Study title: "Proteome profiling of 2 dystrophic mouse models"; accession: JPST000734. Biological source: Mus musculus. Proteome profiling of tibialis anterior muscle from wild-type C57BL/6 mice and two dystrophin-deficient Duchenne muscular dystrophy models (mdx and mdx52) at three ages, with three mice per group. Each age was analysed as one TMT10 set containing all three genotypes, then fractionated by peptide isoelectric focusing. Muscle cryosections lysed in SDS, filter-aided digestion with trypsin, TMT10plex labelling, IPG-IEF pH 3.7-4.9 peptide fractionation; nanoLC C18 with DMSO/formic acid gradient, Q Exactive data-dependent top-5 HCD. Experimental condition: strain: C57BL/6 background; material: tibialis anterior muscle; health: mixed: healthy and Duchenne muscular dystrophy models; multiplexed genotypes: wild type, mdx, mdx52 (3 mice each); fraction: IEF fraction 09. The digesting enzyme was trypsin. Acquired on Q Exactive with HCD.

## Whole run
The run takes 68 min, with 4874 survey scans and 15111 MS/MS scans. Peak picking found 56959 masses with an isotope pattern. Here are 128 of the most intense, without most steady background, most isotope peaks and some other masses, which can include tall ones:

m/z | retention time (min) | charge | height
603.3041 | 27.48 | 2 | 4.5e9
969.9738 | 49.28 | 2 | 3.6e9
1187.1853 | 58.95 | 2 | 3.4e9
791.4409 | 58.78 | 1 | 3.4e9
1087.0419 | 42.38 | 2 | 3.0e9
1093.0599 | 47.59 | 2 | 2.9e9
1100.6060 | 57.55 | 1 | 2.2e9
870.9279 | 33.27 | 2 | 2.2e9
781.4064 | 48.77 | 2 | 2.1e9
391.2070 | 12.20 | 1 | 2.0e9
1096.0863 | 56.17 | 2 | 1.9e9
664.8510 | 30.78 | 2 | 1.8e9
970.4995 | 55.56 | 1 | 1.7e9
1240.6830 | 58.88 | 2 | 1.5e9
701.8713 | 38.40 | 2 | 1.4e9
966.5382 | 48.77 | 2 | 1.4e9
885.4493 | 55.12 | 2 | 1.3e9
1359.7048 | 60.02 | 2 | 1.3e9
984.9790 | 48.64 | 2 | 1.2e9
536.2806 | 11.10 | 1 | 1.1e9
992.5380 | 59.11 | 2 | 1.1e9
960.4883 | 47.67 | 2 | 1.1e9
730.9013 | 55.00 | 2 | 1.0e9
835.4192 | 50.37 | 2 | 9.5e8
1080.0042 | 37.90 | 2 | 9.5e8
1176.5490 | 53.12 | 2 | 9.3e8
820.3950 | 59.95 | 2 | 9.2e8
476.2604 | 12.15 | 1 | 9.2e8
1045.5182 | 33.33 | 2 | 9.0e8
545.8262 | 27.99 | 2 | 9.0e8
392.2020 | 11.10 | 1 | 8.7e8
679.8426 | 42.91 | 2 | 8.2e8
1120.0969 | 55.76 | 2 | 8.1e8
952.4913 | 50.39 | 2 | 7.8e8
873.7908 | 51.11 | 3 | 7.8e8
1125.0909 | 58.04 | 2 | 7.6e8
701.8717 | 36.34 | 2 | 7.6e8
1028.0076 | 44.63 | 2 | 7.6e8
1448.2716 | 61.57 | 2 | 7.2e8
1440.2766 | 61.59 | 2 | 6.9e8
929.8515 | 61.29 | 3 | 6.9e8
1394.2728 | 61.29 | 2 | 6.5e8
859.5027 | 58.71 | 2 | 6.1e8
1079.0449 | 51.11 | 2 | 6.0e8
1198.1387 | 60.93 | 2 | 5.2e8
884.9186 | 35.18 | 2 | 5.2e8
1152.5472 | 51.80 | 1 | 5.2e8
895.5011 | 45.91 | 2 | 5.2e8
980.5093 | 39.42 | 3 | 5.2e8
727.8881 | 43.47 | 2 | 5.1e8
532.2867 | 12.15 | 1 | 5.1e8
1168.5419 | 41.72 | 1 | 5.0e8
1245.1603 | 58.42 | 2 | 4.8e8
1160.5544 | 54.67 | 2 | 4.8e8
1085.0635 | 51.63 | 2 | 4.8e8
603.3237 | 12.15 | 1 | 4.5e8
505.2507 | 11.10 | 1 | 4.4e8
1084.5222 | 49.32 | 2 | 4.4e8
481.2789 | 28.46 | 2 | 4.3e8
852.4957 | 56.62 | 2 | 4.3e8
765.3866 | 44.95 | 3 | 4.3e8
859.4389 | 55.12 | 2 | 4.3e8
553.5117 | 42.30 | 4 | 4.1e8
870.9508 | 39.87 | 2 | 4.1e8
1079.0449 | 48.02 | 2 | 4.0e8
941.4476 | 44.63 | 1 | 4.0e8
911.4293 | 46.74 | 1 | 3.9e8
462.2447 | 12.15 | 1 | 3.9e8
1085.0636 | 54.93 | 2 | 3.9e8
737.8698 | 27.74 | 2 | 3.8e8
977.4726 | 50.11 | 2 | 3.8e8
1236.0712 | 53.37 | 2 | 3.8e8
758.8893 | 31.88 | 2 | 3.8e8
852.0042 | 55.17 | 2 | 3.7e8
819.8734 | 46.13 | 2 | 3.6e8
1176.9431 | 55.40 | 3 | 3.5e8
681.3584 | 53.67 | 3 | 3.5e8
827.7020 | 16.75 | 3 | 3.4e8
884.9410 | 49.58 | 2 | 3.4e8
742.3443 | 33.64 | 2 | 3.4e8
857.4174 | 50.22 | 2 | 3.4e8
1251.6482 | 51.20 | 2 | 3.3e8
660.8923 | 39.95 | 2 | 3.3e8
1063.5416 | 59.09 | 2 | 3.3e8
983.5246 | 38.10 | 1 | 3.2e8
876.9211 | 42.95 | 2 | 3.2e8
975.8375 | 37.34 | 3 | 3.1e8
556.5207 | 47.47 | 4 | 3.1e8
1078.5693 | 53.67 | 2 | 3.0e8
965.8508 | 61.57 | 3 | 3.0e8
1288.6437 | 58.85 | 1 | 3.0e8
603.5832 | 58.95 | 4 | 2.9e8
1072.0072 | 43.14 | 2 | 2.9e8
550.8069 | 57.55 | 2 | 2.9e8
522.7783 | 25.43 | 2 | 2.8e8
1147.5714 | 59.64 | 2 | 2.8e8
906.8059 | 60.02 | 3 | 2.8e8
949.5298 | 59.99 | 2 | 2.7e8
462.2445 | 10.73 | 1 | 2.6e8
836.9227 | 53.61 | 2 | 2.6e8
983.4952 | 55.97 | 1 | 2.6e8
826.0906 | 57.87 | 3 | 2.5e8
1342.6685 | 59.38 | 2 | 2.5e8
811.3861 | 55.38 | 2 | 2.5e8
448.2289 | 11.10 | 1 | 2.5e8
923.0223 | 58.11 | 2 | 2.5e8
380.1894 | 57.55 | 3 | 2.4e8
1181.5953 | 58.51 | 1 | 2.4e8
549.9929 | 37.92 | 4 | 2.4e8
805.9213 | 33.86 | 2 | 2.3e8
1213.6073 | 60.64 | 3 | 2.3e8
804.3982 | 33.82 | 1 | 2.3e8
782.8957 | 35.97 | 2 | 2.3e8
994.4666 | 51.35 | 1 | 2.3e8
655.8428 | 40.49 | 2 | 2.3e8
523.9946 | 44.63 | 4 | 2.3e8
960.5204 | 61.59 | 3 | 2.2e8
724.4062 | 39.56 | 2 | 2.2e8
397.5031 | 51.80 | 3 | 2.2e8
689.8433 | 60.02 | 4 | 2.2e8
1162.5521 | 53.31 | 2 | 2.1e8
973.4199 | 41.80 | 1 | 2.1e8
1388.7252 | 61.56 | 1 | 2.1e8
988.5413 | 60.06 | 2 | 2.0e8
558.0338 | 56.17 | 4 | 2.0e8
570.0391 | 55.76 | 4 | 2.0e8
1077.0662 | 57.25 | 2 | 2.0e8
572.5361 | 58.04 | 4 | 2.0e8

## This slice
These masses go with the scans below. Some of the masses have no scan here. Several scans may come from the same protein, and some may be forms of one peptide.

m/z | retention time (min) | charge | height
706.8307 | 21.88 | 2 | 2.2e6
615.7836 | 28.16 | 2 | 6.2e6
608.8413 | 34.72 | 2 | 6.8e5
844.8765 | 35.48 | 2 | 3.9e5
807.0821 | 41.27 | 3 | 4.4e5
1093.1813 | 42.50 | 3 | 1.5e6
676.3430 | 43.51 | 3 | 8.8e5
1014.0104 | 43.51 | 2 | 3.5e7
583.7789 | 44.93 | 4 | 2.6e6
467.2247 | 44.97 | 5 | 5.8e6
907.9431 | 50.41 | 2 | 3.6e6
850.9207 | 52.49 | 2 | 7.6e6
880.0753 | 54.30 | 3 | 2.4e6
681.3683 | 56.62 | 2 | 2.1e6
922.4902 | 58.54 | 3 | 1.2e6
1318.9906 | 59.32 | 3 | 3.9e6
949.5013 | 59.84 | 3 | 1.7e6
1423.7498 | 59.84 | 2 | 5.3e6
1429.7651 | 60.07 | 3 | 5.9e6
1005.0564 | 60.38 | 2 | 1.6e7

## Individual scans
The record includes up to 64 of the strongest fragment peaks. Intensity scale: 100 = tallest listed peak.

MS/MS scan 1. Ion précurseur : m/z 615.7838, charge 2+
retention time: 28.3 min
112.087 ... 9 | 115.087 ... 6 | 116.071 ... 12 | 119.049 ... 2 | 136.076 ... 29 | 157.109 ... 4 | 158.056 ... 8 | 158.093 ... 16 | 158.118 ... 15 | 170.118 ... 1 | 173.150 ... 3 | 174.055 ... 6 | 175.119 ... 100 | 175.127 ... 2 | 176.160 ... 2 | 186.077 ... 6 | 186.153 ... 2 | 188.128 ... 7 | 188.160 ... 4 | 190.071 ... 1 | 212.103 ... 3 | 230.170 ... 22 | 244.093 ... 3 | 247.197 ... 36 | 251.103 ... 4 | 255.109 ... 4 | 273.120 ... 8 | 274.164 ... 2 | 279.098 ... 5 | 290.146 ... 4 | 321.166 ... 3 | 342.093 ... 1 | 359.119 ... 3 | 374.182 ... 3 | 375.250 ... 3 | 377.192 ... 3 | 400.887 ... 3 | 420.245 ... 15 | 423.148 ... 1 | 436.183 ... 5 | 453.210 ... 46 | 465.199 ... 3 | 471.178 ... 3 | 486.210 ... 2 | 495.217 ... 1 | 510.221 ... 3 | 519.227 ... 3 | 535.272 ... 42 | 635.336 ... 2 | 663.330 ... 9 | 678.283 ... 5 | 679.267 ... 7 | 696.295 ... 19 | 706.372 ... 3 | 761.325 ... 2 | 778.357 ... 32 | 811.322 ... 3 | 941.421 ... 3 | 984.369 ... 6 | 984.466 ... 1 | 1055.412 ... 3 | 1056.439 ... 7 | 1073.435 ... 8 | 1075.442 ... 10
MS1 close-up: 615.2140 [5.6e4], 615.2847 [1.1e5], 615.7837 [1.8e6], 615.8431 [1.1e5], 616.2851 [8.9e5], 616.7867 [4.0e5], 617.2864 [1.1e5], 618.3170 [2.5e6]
Peptide: (tmt)-W(kyn)DQDYDR - 90%
Marked peaks: imm R-NH3 = 112.087, imm Y = 136.076, y1-H2O = 157.109, y1-NH3 = 158.093, y1 = 175.119, intact tag = 230.170, int(DQ) = 244.093, int(DY-CO) = 251.103, y2-NH3 = 273.120, int(DY) = 279.098, y2 = 290.146, int(DQD) = 359.119, b1 = 420.245, y3-NH3 = 436.183, y3 = 453.210, b2 = 535.272, a3 = 635.336, b3 = 663.330, y5-H2O = 678.283, y5-NH3 = 679.267, y5 = 696.295, b4-NH3 = 761.325, b4 = 778.357, y6 = 811.322, b5 = 941.421, b6 = 1056.439

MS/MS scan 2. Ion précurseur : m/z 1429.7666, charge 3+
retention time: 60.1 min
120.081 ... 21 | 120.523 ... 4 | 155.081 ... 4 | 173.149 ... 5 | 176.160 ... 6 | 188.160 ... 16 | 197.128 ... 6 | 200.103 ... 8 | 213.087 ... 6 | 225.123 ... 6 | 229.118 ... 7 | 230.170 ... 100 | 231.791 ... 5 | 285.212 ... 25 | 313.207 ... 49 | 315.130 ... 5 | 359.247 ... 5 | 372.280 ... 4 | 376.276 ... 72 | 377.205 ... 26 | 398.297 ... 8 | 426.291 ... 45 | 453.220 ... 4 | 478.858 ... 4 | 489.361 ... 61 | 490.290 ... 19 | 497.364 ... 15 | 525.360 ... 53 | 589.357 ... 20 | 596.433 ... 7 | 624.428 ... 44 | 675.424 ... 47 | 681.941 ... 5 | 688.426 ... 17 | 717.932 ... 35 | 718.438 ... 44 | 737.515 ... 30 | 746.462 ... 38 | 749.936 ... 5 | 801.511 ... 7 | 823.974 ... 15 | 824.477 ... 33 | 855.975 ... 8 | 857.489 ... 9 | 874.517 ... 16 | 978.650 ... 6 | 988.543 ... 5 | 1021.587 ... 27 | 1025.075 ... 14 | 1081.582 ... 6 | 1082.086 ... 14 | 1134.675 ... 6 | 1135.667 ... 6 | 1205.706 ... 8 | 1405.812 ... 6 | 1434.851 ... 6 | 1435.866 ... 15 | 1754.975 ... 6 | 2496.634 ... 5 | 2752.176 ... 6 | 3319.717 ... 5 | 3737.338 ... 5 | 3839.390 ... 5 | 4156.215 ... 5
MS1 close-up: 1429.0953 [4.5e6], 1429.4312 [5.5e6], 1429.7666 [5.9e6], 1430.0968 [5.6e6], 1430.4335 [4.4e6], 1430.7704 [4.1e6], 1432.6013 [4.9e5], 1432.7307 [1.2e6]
Peptide: (tmt)-M(ox)LVVLLQANRDPDTAIDDAQVELDAQALFQAGELK(tmt) selected as M+2 - 85%; else (tmt)-M(ox)LVVLLQANRDPDTAIDDAQVELDAQ(deam)ALFQAGELK(tmt) selected as M+1 - 5%
Marked peaks for the leading candidate: imm F = 120.081, intact tag = 230.170, int(DAQ) = 315.130, y1-NH3 = 359.247, y1 = 376.276, b1 = 377.205, b2-CH4SO = 426.291, y2 = 489.361, b2 = 490.290, b3-CH4SO = 525.360, b3 = 589.357, b4-CH4SO = 624.428, y4 = 675.424, b4 = 688.426, b5-CH4SO = 737.515, y5 = 746.462, b11 2+ = 749.936, b5 = 801.511, b13 2+ = 855.975, y6-NH3 = 857.489, y6 = 874.517, b7-CH4SO = 978.650, y7 = 1021.587, y8 = 1134.675, y9 = 1205.706

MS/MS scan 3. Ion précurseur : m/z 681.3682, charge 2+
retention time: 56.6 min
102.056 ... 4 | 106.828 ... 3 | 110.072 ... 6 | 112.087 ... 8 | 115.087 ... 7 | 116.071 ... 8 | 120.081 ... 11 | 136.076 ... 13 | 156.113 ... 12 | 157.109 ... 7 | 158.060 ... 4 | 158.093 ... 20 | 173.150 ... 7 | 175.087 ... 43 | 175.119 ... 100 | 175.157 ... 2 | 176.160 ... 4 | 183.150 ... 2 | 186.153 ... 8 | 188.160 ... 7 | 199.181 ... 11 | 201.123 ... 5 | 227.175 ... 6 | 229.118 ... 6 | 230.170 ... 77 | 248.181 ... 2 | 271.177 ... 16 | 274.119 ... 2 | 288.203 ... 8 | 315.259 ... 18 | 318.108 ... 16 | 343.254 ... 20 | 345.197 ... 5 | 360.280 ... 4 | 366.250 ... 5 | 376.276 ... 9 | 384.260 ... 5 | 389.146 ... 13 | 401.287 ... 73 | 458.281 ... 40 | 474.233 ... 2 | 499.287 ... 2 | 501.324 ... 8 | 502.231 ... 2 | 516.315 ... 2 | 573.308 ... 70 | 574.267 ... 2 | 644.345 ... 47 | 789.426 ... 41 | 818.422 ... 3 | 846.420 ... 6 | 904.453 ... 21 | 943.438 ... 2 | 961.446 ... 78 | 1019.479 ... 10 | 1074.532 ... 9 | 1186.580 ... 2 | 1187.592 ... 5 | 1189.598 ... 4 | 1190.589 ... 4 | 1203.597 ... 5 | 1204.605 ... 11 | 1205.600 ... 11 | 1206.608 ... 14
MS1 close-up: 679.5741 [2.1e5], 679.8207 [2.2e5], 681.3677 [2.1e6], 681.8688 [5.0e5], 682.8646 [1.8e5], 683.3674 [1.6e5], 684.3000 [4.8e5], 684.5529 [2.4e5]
Peptide: (tmt)-LDDAW(ox)DLLR - 90%
Marked peaks: imm R-NH3 = 112.087, y1-H2O = 157.109, y1-NH3 = 158.093, y1 = 175.119, int(LL-CO) = 199.181, int(DL-CO) = 201.123, int(LL) = 227.175, int(DL) = 229.118, intact tag = 230.170, y2-NH3 = 271.177, int(AW(ox)) = 274.119, y2 = 288.203, a1 = 315.259, int(W(ox)D) = 318.108, b1 = 343.254, y3-NH3 = 384.260, int(DAW(ox)) = 389.146, y3 = 401.287, b2 = 458.281, y4-NH3 = 499.287, int(AW(ox)DL) = 502.231, y4 = 516.315, b3 = 573.308, b4 = 644.345, y6 = 789.426, a5 = 818.422, b5 = 846.420, y7 = 904.453, b6-H2O = 943.438, b6 = 961.446, y8 = 1019.479, b7 = 1074.532

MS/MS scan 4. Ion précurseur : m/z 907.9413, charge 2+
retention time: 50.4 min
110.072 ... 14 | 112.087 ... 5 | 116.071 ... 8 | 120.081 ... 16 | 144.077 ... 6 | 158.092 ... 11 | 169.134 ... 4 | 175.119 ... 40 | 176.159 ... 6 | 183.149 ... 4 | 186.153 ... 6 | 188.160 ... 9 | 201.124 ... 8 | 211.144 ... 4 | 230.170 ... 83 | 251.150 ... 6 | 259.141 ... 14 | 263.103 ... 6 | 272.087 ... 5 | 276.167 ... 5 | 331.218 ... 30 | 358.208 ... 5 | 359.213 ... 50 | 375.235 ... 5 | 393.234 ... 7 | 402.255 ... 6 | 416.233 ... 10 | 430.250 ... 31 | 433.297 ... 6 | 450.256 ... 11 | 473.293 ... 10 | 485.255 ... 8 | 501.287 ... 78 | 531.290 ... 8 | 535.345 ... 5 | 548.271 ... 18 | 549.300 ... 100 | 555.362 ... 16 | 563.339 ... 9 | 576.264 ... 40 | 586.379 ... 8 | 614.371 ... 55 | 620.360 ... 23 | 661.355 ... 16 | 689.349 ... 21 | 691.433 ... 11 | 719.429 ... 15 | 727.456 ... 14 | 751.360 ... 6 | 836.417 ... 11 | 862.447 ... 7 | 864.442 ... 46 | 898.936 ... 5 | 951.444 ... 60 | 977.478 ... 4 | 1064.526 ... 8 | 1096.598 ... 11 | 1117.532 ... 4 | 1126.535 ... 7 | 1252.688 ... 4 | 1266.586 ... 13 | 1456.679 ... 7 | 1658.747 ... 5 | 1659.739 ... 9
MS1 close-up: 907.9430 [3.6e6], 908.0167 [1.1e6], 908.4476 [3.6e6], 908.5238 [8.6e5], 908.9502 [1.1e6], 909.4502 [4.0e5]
Peptide: (tmt)-EGC(cam)IFDLSDSSVTR - 99%
Marked peaks: imm R-NH3 = 112.087, imm F = 120.081, y1-NH3 = 158.092, y1 = 175.119, int(LS) = 201.124, intact tag = 230.170, y2-NH3 = 259.141, int(FD) = 263.103, y2 = 276.167, a1 = 331.218, y3-NH3 = 358.208, b1 = 359.213, y3 = 375.235, b2 = 416.233, y5-H2O = 531.290, a3 = 548.271, y5 = 549.300, b3 = 576.264, a4 = 661.355, b4 = 689.349, y7 = 751.360, b5 = 836.417, y8 = 864.442, parent-H2O 2+ = 898.936, b6 = 951.444, b7 = 1064.526, y10 = 1126.535, b9 = 1266.586, y13 = 1456.679

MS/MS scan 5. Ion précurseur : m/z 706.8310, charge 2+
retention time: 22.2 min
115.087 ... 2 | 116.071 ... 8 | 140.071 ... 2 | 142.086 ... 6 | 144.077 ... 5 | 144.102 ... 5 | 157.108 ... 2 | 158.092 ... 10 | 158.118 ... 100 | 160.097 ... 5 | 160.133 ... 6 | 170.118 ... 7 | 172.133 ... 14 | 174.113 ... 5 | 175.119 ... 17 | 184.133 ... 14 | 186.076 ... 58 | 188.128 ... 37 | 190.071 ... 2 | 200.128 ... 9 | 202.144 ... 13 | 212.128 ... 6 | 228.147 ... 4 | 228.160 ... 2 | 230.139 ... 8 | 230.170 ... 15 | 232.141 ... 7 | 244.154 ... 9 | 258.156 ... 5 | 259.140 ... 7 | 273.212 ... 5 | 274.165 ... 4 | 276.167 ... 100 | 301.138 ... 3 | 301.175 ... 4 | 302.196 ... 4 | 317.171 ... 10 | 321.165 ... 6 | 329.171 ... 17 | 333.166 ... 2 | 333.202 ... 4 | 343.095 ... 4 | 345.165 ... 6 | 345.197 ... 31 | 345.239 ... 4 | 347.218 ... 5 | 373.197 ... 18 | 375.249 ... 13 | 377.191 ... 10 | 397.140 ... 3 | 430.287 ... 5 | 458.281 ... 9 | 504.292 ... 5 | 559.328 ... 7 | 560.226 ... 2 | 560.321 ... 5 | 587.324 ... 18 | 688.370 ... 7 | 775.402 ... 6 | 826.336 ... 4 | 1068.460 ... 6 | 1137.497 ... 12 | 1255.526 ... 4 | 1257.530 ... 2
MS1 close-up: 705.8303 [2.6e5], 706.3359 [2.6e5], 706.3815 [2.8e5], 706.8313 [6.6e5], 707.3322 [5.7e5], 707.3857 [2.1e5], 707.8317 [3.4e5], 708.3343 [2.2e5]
Peptide: (tmt)-DLETSC(cam)SDTR - 99%
Marked peaks: y1-H2O = 157.108, y1-NH3 = 158.092, y1 = 175.119, intact tag = 230.170, y2-H2O = 258.156, y2-NH3 = 259.140, y2 = 276.167, b1 = 345.197, a2 = 430.287, b2 = 458.281, a3 = 559.328, b3 = 587.324, b4 = 688.370, b5 = 775.402, y7 = 826.336, y9 = 1068.460, b8 = 1137.497

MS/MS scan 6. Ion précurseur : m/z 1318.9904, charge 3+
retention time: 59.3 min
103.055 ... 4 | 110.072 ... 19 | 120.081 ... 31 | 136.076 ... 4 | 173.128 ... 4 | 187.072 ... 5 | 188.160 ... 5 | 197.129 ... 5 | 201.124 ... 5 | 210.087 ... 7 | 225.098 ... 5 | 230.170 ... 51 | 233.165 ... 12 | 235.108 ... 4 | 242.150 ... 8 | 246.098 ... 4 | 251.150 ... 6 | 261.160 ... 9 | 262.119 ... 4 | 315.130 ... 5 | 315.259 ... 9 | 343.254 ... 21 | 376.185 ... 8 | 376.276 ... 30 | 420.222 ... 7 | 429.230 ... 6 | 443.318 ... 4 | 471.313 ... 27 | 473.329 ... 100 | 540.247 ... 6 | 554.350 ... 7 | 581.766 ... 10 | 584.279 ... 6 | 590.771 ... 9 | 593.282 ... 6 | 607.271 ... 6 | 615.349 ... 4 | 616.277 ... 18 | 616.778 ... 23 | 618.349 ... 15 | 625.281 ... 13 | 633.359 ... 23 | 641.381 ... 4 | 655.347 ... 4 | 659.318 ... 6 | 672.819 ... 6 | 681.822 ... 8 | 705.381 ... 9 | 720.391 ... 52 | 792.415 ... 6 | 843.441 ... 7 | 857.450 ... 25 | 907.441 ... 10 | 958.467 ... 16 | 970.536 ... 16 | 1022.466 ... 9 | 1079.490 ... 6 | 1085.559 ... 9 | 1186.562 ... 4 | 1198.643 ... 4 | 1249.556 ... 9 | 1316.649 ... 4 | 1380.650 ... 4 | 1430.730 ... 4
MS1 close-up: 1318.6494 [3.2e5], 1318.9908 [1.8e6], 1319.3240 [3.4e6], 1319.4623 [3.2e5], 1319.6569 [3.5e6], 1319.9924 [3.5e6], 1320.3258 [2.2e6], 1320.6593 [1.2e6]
Peptide: (tmt)-LQM(ox)SSDDGTSLLFLDFGGAEGEIQLDLHSC(cam)PK(tmt) - 99%
Marked peaks: imm H = 110.072, imm F = 120.081, int(SL-CO) = 173.128, int(EG) = 187.072, int(SL) = 201.124, int(HS) = 225.098, intact tag = 230.170, int(LF-CO) = 233.165, int(IQ) = 242.150, int(LH) = 251.150, int(LF) = 261.160, int(FGG) = 262.119, int(GGAE) = 315.130, a1 = 315.259, b1 = 343.254, int(FLD) = 376.185, y1 = 376.276, y5-H2O 2+ = 420.222, y5 2+ = 429.230, a2 = 443.318, b2 = 471.313, y2 = 473.329, b3-CH4SO = 554.350, y3-H2O = 615.349, b3 = 618.349, y3 = 633.359, b4-CH4SO = 641.381, y9-NH3 2+ = 655.347, b4 = 705.381, y4 = 720.391, b5 = 792.415, b6-CH4SO = 843.441, y5 = 857.450, b6 = 907.441, b7-CH4SO = 958.467, y6 = 970.536, b7 = 1022.466, b8 = 1079.490, y7 = 1085.559, y8 = 1198.643, b10-H2O = 1249.556, b11-CH4SO = 1316.649, b11 = 1380.650

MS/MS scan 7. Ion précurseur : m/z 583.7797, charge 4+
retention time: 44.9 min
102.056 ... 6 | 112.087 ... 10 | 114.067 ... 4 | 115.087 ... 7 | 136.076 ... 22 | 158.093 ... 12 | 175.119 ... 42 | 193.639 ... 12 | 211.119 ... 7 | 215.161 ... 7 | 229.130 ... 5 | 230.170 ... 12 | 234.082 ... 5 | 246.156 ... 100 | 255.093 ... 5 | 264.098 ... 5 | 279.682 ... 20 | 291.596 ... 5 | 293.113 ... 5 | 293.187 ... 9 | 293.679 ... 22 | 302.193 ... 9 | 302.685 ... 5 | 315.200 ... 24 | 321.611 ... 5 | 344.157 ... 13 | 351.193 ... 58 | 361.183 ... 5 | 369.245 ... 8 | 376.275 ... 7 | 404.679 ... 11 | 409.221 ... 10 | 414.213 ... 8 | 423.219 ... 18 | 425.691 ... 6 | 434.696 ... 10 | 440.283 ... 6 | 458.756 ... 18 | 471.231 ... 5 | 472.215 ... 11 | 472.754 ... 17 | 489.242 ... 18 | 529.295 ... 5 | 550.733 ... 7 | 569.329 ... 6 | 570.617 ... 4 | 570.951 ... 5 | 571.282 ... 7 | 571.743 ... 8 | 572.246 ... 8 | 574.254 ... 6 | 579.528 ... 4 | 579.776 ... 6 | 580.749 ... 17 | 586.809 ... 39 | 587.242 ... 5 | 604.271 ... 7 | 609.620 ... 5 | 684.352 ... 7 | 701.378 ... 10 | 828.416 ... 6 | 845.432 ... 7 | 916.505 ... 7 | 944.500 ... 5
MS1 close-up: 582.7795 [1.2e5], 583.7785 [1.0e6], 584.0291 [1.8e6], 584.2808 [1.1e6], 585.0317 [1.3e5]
Peptide: (tmt)-RAEDGSVIDYELIDQDAR + a calcium ion in place of two protons (+37.947 Da) (site open) - 90%
Marked peaks: imm E = 102.056, imm R-NH3 = 112.087, imm Y = 136.076, y1-NH3 = 158.093, y1 = 175.119, b1 2+ = 193.639, y2-NH3 = 229.130, intact tag = 230.170, y2 = 246.156, int(YE) = 293.113, b3 2+ = 293.679, y5 2+ = 321.611, y3-NH3 = 344.157, b4 2+ = 351.193, y3 = 361.183, b6-H2O 2+ = 414.213, b6 2+ = 423.219, y7-H2O 2+ = 425.691, y7 2+ = 434.696, b2-NH3 = 440.283, y4-H2O = 471.231, y4-NH3 = 472.215, b7 2+ = 472.754, y4 = 489.242, b8 2+ = 529.295, b3-NH3 = 569.329, y9-H2O 2+ = 571.743, y9-H2O 2+ isotope = 572.246, parent-NH3 4+ = 579.528, parent-NH3 4+ isotope = 579.776, y9 2+ = 580.749, b9 2+ = 586.809, b4-NH3 = 684.352, b4 = 701.378, b6 = 845.432, a7 = 916.505, b7 = 944.500

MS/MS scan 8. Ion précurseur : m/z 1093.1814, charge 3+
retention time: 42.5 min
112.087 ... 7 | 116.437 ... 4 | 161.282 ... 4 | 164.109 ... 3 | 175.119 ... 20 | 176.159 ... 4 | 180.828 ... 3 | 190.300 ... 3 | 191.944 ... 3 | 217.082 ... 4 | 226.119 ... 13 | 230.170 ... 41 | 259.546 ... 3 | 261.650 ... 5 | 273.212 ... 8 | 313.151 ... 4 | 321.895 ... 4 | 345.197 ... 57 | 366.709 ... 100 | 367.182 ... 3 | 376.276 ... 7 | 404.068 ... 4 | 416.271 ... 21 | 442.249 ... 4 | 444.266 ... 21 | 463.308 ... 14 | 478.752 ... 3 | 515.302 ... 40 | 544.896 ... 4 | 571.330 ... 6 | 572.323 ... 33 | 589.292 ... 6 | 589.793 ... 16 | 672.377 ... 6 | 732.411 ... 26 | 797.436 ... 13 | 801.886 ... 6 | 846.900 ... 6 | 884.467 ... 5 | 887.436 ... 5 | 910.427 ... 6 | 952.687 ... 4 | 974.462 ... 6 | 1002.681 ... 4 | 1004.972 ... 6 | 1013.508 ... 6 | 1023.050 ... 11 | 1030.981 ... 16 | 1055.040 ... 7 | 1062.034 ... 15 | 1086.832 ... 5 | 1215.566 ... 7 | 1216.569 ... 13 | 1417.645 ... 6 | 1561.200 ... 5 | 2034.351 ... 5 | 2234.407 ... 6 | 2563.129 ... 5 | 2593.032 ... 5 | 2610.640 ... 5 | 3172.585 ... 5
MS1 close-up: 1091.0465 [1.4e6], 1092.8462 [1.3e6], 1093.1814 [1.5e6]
Peptide: (tmt)-DVAGPQSESDLEESGPAAEWSGDGSGSLRR selected as M+2 - 90%
Marked peaks: imm R-NH3 = 112.087, y1 = 175.119, int(SE) = 217.082, int(PQ) = 226.119, intact tag = 230.170, int(PQS) = 313.151, b1 = 345.197, y7 2+ = 366.709, a2 = 416.271, b2 = 444.266, b3 = 515.302, y5-NH3 = 571.330, b4 = 572.323, y11 2+ = 589.292, y11 2+ isotope = 589.793, y7 = 732.411, b6 = 797.436, y16 2+ = 801.886, b7 = 884.467, y9-NH3 = 887.436, b8 = 1013.508, y20 2+ = 1030.981, parent-NH3 3+ = 1086.832, b10 = 1215.566, b10 isotope = 1216.569

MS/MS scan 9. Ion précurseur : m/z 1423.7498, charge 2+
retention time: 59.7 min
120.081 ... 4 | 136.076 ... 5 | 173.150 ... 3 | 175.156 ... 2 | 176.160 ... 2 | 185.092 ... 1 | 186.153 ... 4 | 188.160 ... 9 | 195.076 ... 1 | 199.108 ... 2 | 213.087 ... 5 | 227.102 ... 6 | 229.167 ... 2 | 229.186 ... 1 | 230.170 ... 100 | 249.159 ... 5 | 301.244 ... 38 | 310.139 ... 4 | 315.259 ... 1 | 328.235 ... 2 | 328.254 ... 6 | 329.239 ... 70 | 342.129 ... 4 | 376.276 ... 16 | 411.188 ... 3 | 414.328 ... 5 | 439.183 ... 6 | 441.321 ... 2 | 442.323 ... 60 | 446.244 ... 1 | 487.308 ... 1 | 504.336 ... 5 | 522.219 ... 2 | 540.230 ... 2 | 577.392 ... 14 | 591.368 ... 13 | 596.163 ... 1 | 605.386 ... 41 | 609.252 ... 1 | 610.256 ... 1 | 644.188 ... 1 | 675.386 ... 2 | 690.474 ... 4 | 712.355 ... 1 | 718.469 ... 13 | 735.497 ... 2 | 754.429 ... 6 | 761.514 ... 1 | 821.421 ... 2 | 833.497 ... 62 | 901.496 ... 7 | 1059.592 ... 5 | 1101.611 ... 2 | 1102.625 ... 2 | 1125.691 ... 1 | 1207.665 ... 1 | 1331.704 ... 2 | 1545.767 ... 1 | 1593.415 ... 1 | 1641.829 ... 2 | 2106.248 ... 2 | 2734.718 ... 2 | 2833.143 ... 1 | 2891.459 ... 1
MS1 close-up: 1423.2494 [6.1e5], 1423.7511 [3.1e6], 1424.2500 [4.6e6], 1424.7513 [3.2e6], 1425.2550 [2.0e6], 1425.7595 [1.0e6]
Peptide: (tmt)-VLYLDPEFPPDETSLFYSQK(tmt) - 99%
Marked peaks: imm F = 120.081, imm Y = 136.076, int(DP-CO) = 185.092, int(PE-CO) = 199.108, int(DP) = 213.087, int(PE) = 227.102, intact tag = 230.170, a1 = 301.244, int(PPD) = 310.139, b1 = 329.239, int(DPE) = 342.129, y1 = 376.276, a2 = 414.328, int(PPDE) = 439.183, b2 = 442.323, y2-NH3 = 487.308, y2 = 504.336, int(PPDET) = 540.230, a3 = 577.392, y3 = 591.368, b3 = 605.386, a4 = 690.474, b4 = 718.469, y4 = 754.429, b5 = 833.497, y5 = 901.496, b7 = 1059.592, y7 = 1101.611, y9 = 1331.704

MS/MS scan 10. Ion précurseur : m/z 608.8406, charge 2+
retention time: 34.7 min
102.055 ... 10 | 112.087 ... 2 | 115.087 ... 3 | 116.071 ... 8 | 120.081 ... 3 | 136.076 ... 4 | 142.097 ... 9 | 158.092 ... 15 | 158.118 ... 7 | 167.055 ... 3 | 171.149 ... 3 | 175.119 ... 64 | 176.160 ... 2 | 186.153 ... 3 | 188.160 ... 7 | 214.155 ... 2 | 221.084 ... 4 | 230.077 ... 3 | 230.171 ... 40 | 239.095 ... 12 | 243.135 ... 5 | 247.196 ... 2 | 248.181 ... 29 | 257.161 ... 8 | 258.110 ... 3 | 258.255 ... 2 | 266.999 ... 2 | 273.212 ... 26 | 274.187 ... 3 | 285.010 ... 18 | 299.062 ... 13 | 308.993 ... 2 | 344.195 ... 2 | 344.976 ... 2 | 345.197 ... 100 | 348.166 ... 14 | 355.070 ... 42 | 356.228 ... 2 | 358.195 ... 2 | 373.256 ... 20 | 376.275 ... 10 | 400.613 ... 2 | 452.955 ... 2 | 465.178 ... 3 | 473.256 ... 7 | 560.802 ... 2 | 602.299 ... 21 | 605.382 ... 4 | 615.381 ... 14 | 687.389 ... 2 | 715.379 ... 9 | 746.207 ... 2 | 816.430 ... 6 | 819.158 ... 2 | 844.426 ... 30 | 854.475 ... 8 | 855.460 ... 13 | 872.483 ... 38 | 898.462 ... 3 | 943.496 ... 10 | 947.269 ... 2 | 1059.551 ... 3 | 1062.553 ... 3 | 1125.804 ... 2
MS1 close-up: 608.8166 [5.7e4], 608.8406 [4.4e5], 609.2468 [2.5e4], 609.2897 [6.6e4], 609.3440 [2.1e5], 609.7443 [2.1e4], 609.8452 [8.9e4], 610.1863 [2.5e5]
Peptide: (tmt)-N(deam)QELEVVR - 99%
Marked peaks: imm E = 102.055, imm R-NH3 = 112.087, y1-NH3 = 158.092, y1 = 175.119, intact tag = 230.171, int(EL) = 243.135, y2-NH3 = 257.161, int(QE) = 258.110, y2 = 274.187, b1 = 345.197, y3-NH3 = 356.228, y3 = 373.256, b2 = 473.256, b3 = 602.299, y5 = 615.381, a4 = 687.389, b4 = 715.379, a5 = 816.430, b5 = 844.426, y7-H2O = 854.475, y7-NH3 = 855.460, y7 = 872.483, b6 = 943.496

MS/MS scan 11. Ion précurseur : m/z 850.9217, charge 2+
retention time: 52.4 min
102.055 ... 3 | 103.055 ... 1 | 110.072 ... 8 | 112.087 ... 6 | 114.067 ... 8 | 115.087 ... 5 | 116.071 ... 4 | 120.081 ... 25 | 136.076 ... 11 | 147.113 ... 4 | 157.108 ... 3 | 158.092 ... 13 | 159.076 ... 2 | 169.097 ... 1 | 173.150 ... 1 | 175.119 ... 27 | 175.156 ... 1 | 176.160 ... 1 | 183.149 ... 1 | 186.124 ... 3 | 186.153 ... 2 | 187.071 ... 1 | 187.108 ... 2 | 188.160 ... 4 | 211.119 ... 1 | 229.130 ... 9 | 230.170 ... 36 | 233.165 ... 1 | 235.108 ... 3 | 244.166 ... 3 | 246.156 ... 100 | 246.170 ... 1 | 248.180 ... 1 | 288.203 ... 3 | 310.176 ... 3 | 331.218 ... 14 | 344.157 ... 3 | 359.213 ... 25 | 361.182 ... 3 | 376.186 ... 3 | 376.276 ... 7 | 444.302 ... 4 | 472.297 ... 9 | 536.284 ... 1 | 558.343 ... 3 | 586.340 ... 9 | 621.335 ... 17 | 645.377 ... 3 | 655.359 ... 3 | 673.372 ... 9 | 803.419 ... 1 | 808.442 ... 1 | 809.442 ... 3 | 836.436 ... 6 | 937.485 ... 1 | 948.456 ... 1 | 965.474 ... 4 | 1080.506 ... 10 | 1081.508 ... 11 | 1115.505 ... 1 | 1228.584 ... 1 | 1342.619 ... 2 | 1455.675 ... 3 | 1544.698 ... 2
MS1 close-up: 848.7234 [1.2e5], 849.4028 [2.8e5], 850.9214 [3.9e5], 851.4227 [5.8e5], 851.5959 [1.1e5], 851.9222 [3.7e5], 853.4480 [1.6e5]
Peptide: (tmt)-ELNSYEDFLDAR - 99%
Marked peaks: imm E = 102.055, imm R-NH3 = 112.087, imm F = 120.081, imm Y = 136.076, y1-H2O = 157.108, y1-NH3 = 158.092, int(DA-CO) = 159.076, y1 = 175.119, int(DA) = 187.071, y2-NH3 = 229.130, intact tag = 230.170, y2 = 246.156, a1 = 331.218, y3-NH3 = 344.157, b1 = 359.213, y3 = 361.182, int(DFL) = 376.186, a2 = 444.302, b2 = 472.297, a3 = 558.343, b3 = 586.340, y5 = 621.335, a4 = 645.377, b4-H2O = 655.359, b4 = 673.372, a5 = 808.442, b5 = 836.436, a6 = 937.485, b6-NH3 = 948.456, b6 = 965.474, b7 = 1080.506, b7 isotope = 1081.508, y9 = 1115.505, y11 = 1342.619, b10 = 1455.675

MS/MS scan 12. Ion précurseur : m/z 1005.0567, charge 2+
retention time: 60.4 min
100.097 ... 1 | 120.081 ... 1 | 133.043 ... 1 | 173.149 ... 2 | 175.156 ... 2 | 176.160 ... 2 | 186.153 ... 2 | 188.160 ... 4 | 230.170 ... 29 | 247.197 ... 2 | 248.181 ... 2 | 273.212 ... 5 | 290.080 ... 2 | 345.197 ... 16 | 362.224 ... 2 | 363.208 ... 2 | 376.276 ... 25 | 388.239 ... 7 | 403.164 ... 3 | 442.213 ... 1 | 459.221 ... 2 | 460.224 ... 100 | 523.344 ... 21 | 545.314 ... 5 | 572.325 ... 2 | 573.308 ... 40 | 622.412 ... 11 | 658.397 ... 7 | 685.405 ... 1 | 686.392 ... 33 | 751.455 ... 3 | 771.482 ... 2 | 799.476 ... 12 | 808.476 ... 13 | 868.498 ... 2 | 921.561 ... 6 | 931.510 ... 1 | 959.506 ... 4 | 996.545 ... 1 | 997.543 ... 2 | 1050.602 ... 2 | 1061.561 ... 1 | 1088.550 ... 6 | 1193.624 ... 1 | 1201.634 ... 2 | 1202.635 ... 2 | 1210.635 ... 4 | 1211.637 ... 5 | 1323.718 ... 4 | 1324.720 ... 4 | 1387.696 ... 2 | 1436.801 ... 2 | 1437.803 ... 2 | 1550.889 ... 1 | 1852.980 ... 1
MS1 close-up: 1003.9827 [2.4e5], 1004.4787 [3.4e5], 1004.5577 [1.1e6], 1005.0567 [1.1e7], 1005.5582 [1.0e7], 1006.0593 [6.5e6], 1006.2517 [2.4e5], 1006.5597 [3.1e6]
Peptide: (tmt)-DDIIIC(cam)EIGEVFK(tmt) - 99%
Marked peaks: imm F = 120.081, imm C(cam) = 133.043, intact tag = 230.170, int(C(cam)E) = 290.080, b1 = 345.197, y1 = 376.276, int(IC(cam)E) = 403.164, b2-H2O = 442.213, b2 = 460.224, y2 = 523.344, a3 = 545.314, b3 = 573.308, y3 = 622.412, a4 = 658.397, b4 = 686.392, y4 = 751.455, a5 = 771.482, b5 = 799.476, y5 = 808.476, y6 = 921.561, a6 = 931.510, b6 = 959.506, parent-NH3 2+ = 996.545, y7 = 1050.602, b7 = 1088.550, b8 = 1201.634, b8 isotope = 1202.635, y8 = 1210.635, y8 isotope = 1211.637, y9 = 1323.718, y9 isotope = 1324.720, b10 = 1387.696, y10 = 1436.801, y10 isotope = 1437.803

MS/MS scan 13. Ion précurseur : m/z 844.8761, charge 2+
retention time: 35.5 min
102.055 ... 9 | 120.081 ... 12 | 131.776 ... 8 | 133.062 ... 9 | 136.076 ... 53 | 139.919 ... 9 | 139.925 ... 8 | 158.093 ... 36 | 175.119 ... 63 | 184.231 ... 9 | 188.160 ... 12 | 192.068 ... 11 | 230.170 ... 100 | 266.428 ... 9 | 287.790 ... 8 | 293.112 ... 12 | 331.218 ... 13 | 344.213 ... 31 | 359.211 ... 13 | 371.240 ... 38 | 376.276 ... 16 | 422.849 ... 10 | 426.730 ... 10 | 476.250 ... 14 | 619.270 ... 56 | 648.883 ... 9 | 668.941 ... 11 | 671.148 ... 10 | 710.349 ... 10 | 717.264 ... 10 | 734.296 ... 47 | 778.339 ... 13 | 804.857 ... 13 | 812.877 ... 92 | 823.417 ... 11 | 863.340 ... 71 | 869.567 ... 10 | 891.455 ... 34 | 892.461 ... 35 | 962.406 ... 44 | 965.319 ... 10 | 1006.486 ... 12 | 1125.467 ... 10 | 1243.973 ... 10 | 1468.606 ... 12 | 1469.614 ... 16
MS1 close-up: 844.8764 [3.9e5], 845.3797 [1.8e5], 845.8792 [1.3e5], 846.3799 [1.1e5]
Peptide: (tmt)-NC(cam)DDEVYELM(ox)R - 85%
Marked peaks: imm E = 102.055, imm Y = 136.076, y1-NH3 = 158.093, y1 = 175.119, intact tag = 230.170, int(YE) = 293.112, b1 = 344.213, y3-CH4SO = 371.240, a2 = 476.250, b3 = 619.270, b4-NH3 = 717.264, b4 = 734.296, parent-CH4SO 2+ = 812.877, b5 = 863.340, y7-CH4SO = 891.455, y7-CH4SO isotope = 892.461, b6 = 962.406, y8-CH4SO = 1006.486, b7 = 1125.467

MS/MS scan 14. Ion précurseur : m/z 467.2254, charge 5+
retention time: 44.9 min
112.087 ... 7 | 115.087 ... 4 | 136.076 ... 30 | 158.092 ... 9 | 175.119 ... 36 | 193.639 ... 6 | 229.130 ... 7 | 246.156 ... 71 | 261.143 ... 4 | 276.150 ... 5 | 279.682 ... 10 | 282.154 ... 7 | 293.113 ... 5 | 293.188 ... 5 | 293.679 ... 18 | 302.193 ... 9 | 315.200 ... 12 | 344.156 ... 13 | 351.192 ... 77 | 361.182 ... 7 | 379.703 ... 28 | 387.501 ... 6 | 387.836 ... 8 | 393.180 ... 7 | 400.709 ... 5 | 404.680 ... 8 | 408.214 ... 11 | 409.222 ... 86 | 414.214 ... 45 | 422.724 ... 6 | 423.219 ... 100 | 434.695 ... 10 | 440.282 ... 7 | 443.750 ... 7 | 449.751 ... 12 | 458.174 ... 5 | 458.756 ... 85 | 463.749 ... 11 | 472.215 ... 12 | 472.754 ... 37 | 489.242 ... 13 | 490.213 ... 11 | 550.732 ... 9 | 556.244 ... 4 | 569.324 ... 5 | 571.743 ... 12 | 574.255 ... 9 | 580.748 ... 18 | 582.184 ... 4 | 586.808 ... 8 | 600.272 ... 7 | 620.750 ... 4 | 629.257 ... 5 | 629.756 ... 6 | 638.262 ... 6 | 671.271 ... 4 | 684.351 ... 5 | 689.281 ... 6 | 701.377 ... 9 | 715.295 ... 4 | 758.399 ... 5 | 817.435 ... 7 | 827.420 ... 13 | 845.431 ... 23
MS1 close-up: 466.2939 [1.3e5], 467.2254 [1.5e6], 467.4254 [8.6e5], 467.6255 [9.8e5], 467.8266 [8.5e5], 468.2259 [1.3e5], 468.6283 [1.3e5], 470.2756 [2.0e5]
The same neutral mass as scan 7, in a different charge state and at about the same time. Shared peaks include that scan's b7 2+, b9 2+, y1, y2, y3, y4, y7 2+ and y9 2+.
Peptide: (tmt)-RAEDGSVIDYELIDQDAR with a calcium ion in place of two protons (+37.947 Da); the site is not settled - 90%
Marked peaks: imm R-NH3 = 112.087, imm Y = 136.076, y1-NH3 = 158.092, y1 = 175.119, b1 2+ = 193.639, y2-NH3 = 229.130, y2 = 246.156, int(YE) = 293.113, b3 2+ = 293.679, y3-NH3 = 344.156, b4 2+ = 351.192, y3 = 361.182, b5 2+ = 379.703, b6-H2O 2+ = 414.214, b6 2+ = 423.219, y7 2+ = 434.695, b2-NH3 = 440.282, b7-H2O 2+ = 463.749, y4-NH3 = 472.215, b7 2+ = 472.754, y4 = 489.242, y8-H2O 2+ = 490.213, b3-NH3 = 569.324, y9-H2O 2+ = 571.743, y9 2+ = 580.748, b9 2+ = 586.808, y10-H2O 2+ = 629.257, y10-H2O 2+ isotope = 629.756, y10 2+ = 638.262, b4-NH3 = 684.351, b4 = 701.377, b5 = 758.399, a6 = 817.435, b6-H2O = 827.420, b6 = 845.431

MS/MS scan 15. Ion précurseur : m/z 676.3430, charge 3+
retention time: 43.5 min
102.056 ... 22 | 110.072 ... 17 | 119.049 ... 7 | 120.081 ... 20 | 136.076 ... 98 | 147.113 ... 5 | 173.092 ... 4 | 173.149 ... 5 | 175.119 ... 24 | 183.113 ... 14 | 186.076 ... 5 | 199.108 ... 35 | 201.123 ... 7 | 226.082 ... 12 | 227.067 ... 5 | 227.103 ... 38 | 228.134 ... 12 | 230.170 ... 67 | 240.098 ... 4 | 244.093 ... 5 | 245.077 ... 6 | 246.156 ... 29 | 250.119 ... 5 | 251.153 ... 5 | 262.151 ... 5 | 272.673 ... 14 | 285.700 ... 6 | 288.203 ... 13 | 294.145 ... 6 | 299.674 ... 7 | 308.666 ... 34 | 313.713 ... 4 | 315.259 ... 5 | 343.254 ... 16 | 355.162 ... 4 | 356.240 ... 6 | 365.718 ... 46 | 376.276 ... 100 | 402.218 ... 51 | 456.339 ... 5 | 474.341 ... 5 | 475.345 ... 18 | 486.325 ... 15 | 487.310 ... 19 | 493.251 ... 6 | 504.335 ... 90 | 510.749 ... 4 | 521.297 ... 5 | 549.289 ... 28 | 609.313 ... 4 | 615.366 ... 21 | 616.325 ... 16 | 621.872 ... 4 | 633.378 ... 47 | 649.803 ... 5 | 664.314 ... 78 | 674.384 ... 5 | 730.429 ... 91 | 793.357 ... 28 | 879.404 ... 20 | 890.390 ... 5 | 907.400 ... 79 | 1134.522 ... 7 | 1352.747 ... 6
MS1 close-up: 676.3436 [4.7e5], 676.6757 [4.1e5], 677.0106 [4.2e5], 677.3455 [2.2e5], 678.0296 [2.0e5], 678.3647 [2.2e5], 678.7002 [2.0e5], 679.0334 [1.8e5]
Peptide: (tmt)-GDFDENLNYPEQK(tmt) - 99%
Marked peaks: imm E = 102.056, imm F = 120.081, imm Y = 136.076, int(PE-CO) = 199.108, int(EN-H2O) = 226.082, int(DE-H2O) = 227.067, int(PE) = 227.103, int(NL) = 228.134, intact tag = 230.170, int(EN) = 244.093, int(DE) = 245.077, int(PEQ) = 355.162, y4 2+ = 365.718, y1 = 376.276, b2 = 402.218, y2-H2O = 486.325, y2-NH3 = 487.310, y2 = 504.335, a3 = 521.297, b3 = 549.289, y3-H2O = 615.366, y3 = 633.378, b4 = 664.314, y4 = 730.429, b5 = 793.357, a6 = 879.404, b6 = 907.400, b8 = 1134.522

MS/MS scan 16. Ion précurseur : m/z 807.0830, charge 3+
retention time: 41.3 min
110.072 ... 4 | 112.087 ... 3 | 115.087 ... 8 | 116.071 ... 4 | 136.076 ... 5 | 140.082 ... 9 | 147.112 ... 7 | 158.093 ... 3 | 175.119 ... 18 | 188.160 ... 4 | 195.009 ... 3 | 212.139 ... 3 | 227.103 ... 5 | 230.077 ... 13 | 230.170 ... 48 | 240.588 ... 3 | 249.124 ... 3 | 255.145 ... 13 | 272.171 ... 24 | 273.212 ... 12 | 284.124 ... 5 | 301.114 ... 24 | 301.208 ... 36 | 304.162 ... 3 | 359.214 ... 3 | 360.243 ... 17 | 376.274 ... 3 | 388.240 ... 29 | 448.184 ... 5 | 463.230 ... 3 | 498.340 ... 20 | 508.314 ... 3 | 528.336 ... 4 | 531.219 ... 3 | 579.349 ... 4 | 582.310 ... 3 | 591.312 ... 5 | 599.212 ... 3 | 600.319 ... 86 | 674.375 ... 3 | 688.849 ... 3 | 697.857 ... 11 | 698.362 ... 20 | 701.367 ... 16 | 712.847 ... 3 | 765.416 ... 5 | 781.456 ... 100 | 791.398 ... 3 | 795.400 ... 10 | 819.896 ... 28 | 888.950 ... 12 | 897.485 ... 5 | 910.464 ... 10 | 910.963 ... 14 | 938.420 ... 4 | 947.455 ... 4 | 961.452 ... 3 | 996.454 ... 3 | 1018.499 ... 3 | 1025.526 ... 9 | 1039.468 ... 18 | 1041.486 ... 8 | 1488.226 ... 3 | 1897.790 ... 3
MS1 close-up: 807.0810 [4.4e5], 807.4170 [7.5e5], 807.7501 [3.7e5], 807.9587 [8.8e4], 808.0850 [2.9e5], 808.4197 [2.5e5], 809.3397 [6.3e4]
Peptide: (tmt)-ASPDTPPERVDEN(deam)GPELLPR - 90%
Marked peaks: imm R-NH3 = 112.087, y1-NH3 = 158.093, y1 = 175.119, int(PE) = 227.103, intact tag = 230.170, y2-NH3 = 255.145, y2 = 272.171, a1 = 273.212, int(GPE) = 284.124, b1 = 301.208, a2 = 360.243, b2 = 388.240, y4 = 498.340, b4-H2O = 582.310, b4 = 600.319, b11-H2O 2+ = 688.849, b11 2+ = 697.857, y12 2+ = 698.362, b5 = 701.367, y7 = 781.456, b13 2+ = 819.896, y16 2+ = 910.464, y16 2+ isotope = 910.963, b16 2+ = 961.452, y9 = 1025.526

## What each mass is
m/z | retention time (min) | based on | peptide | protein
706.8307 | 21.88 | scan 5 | (tmt)-DLETSC(cam)SDTR | Dctn1
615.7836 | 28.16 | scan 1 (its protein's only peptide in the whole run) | (tmt)-W(kyn)DQDYDR | Twf2 (rests on one peptide)
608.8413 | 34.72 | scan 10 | (tmt)-N(deam)QELEVVR | Dctn1
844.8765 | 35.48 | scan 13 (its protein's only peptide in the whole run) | (tmt)-NC(cam)DDEVYELM(ox)R | Tie1 (rests on one peptide)
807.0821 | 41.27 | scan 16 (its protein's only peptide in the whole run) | (tmt)-ASPDTPPERVDEN(deam)GPELLPR | Gcn1 (rests on one peptide)
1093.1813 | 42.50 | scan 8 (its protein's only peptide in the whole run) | (tmt)-DVAGPQSESDLEESGPAAEWSGDGSGSLRR selected as M+2 | Klc2 (rests on one peptide)
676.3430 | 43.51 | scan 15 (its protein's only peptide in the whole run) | (tmt)-GDFDENLNYPEQK(tmt) | Vps29 (rests on one peptide)
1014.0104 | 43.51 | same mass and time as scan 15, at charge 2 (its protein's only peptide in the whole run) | (tmt)-GDFDENLNYPEQK(tmt) | Vps29 (rests on one peptide)
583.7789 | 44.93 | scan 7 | (tmt)-RAEDGSVIDYELIDQDAR, carrying a calcium ion in place of two protons (+37.947 Da) at an undetermined site | Anxa2
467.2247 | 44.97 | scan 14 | (tmt)-RAEDGSVIDYELIDQDAR + a calcium ion in place of two protons (+37.947 Da) (site open) | Anxa2
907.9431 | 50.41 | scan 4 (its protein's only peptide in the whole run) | (tmt)-EGC(cam)IFDLSDSSVTR | Ntmt2 (rests on one peptide)
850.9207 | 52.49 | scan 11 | (tmt)-ELNSYEDFLDAR | Lnpep
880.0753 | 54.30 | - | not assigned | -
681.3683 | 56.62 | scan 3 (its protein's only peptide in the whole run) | (tmt)-LDDAW(ox)DLLR | Lama2 (rests on one peptide)
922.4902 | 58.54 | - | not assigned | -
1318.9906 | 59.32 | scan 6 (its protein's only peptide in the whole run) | (tmt)-LQM(ox)SSDDGTSLLFLDFGGAEGEIQLDLHSC(cam)PK(tmt) | Snta1 (rests on one peptide)
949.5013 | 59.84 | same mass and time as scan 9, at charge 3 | (tmt)-VLYLDPEFPPDETSLFYSQK(tmt) | Capn3
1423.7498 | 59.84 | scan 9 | (tmt)-VLYLDPEFPPDETSLFYSQK(tmt) | Capn3
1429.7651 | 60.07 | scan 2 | (tmt)-M(ox)LVVLLQANRDPDTAIDDAQVELDAQALFQAGELK(tmt) selected as M+2 | Anxa5
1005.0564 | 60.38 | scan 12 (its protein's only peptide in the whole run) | (tmt)-DDIIIC(cam)EIGEVFK(tmt) | Samm50 (rests on one peptide)

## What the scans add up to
- Scans 5 and 10: 2 peptides of Dynactin subunit 1 (Dctn1, O08788). These scans cover residues 399-406 and 786-795 of its 1281 residues.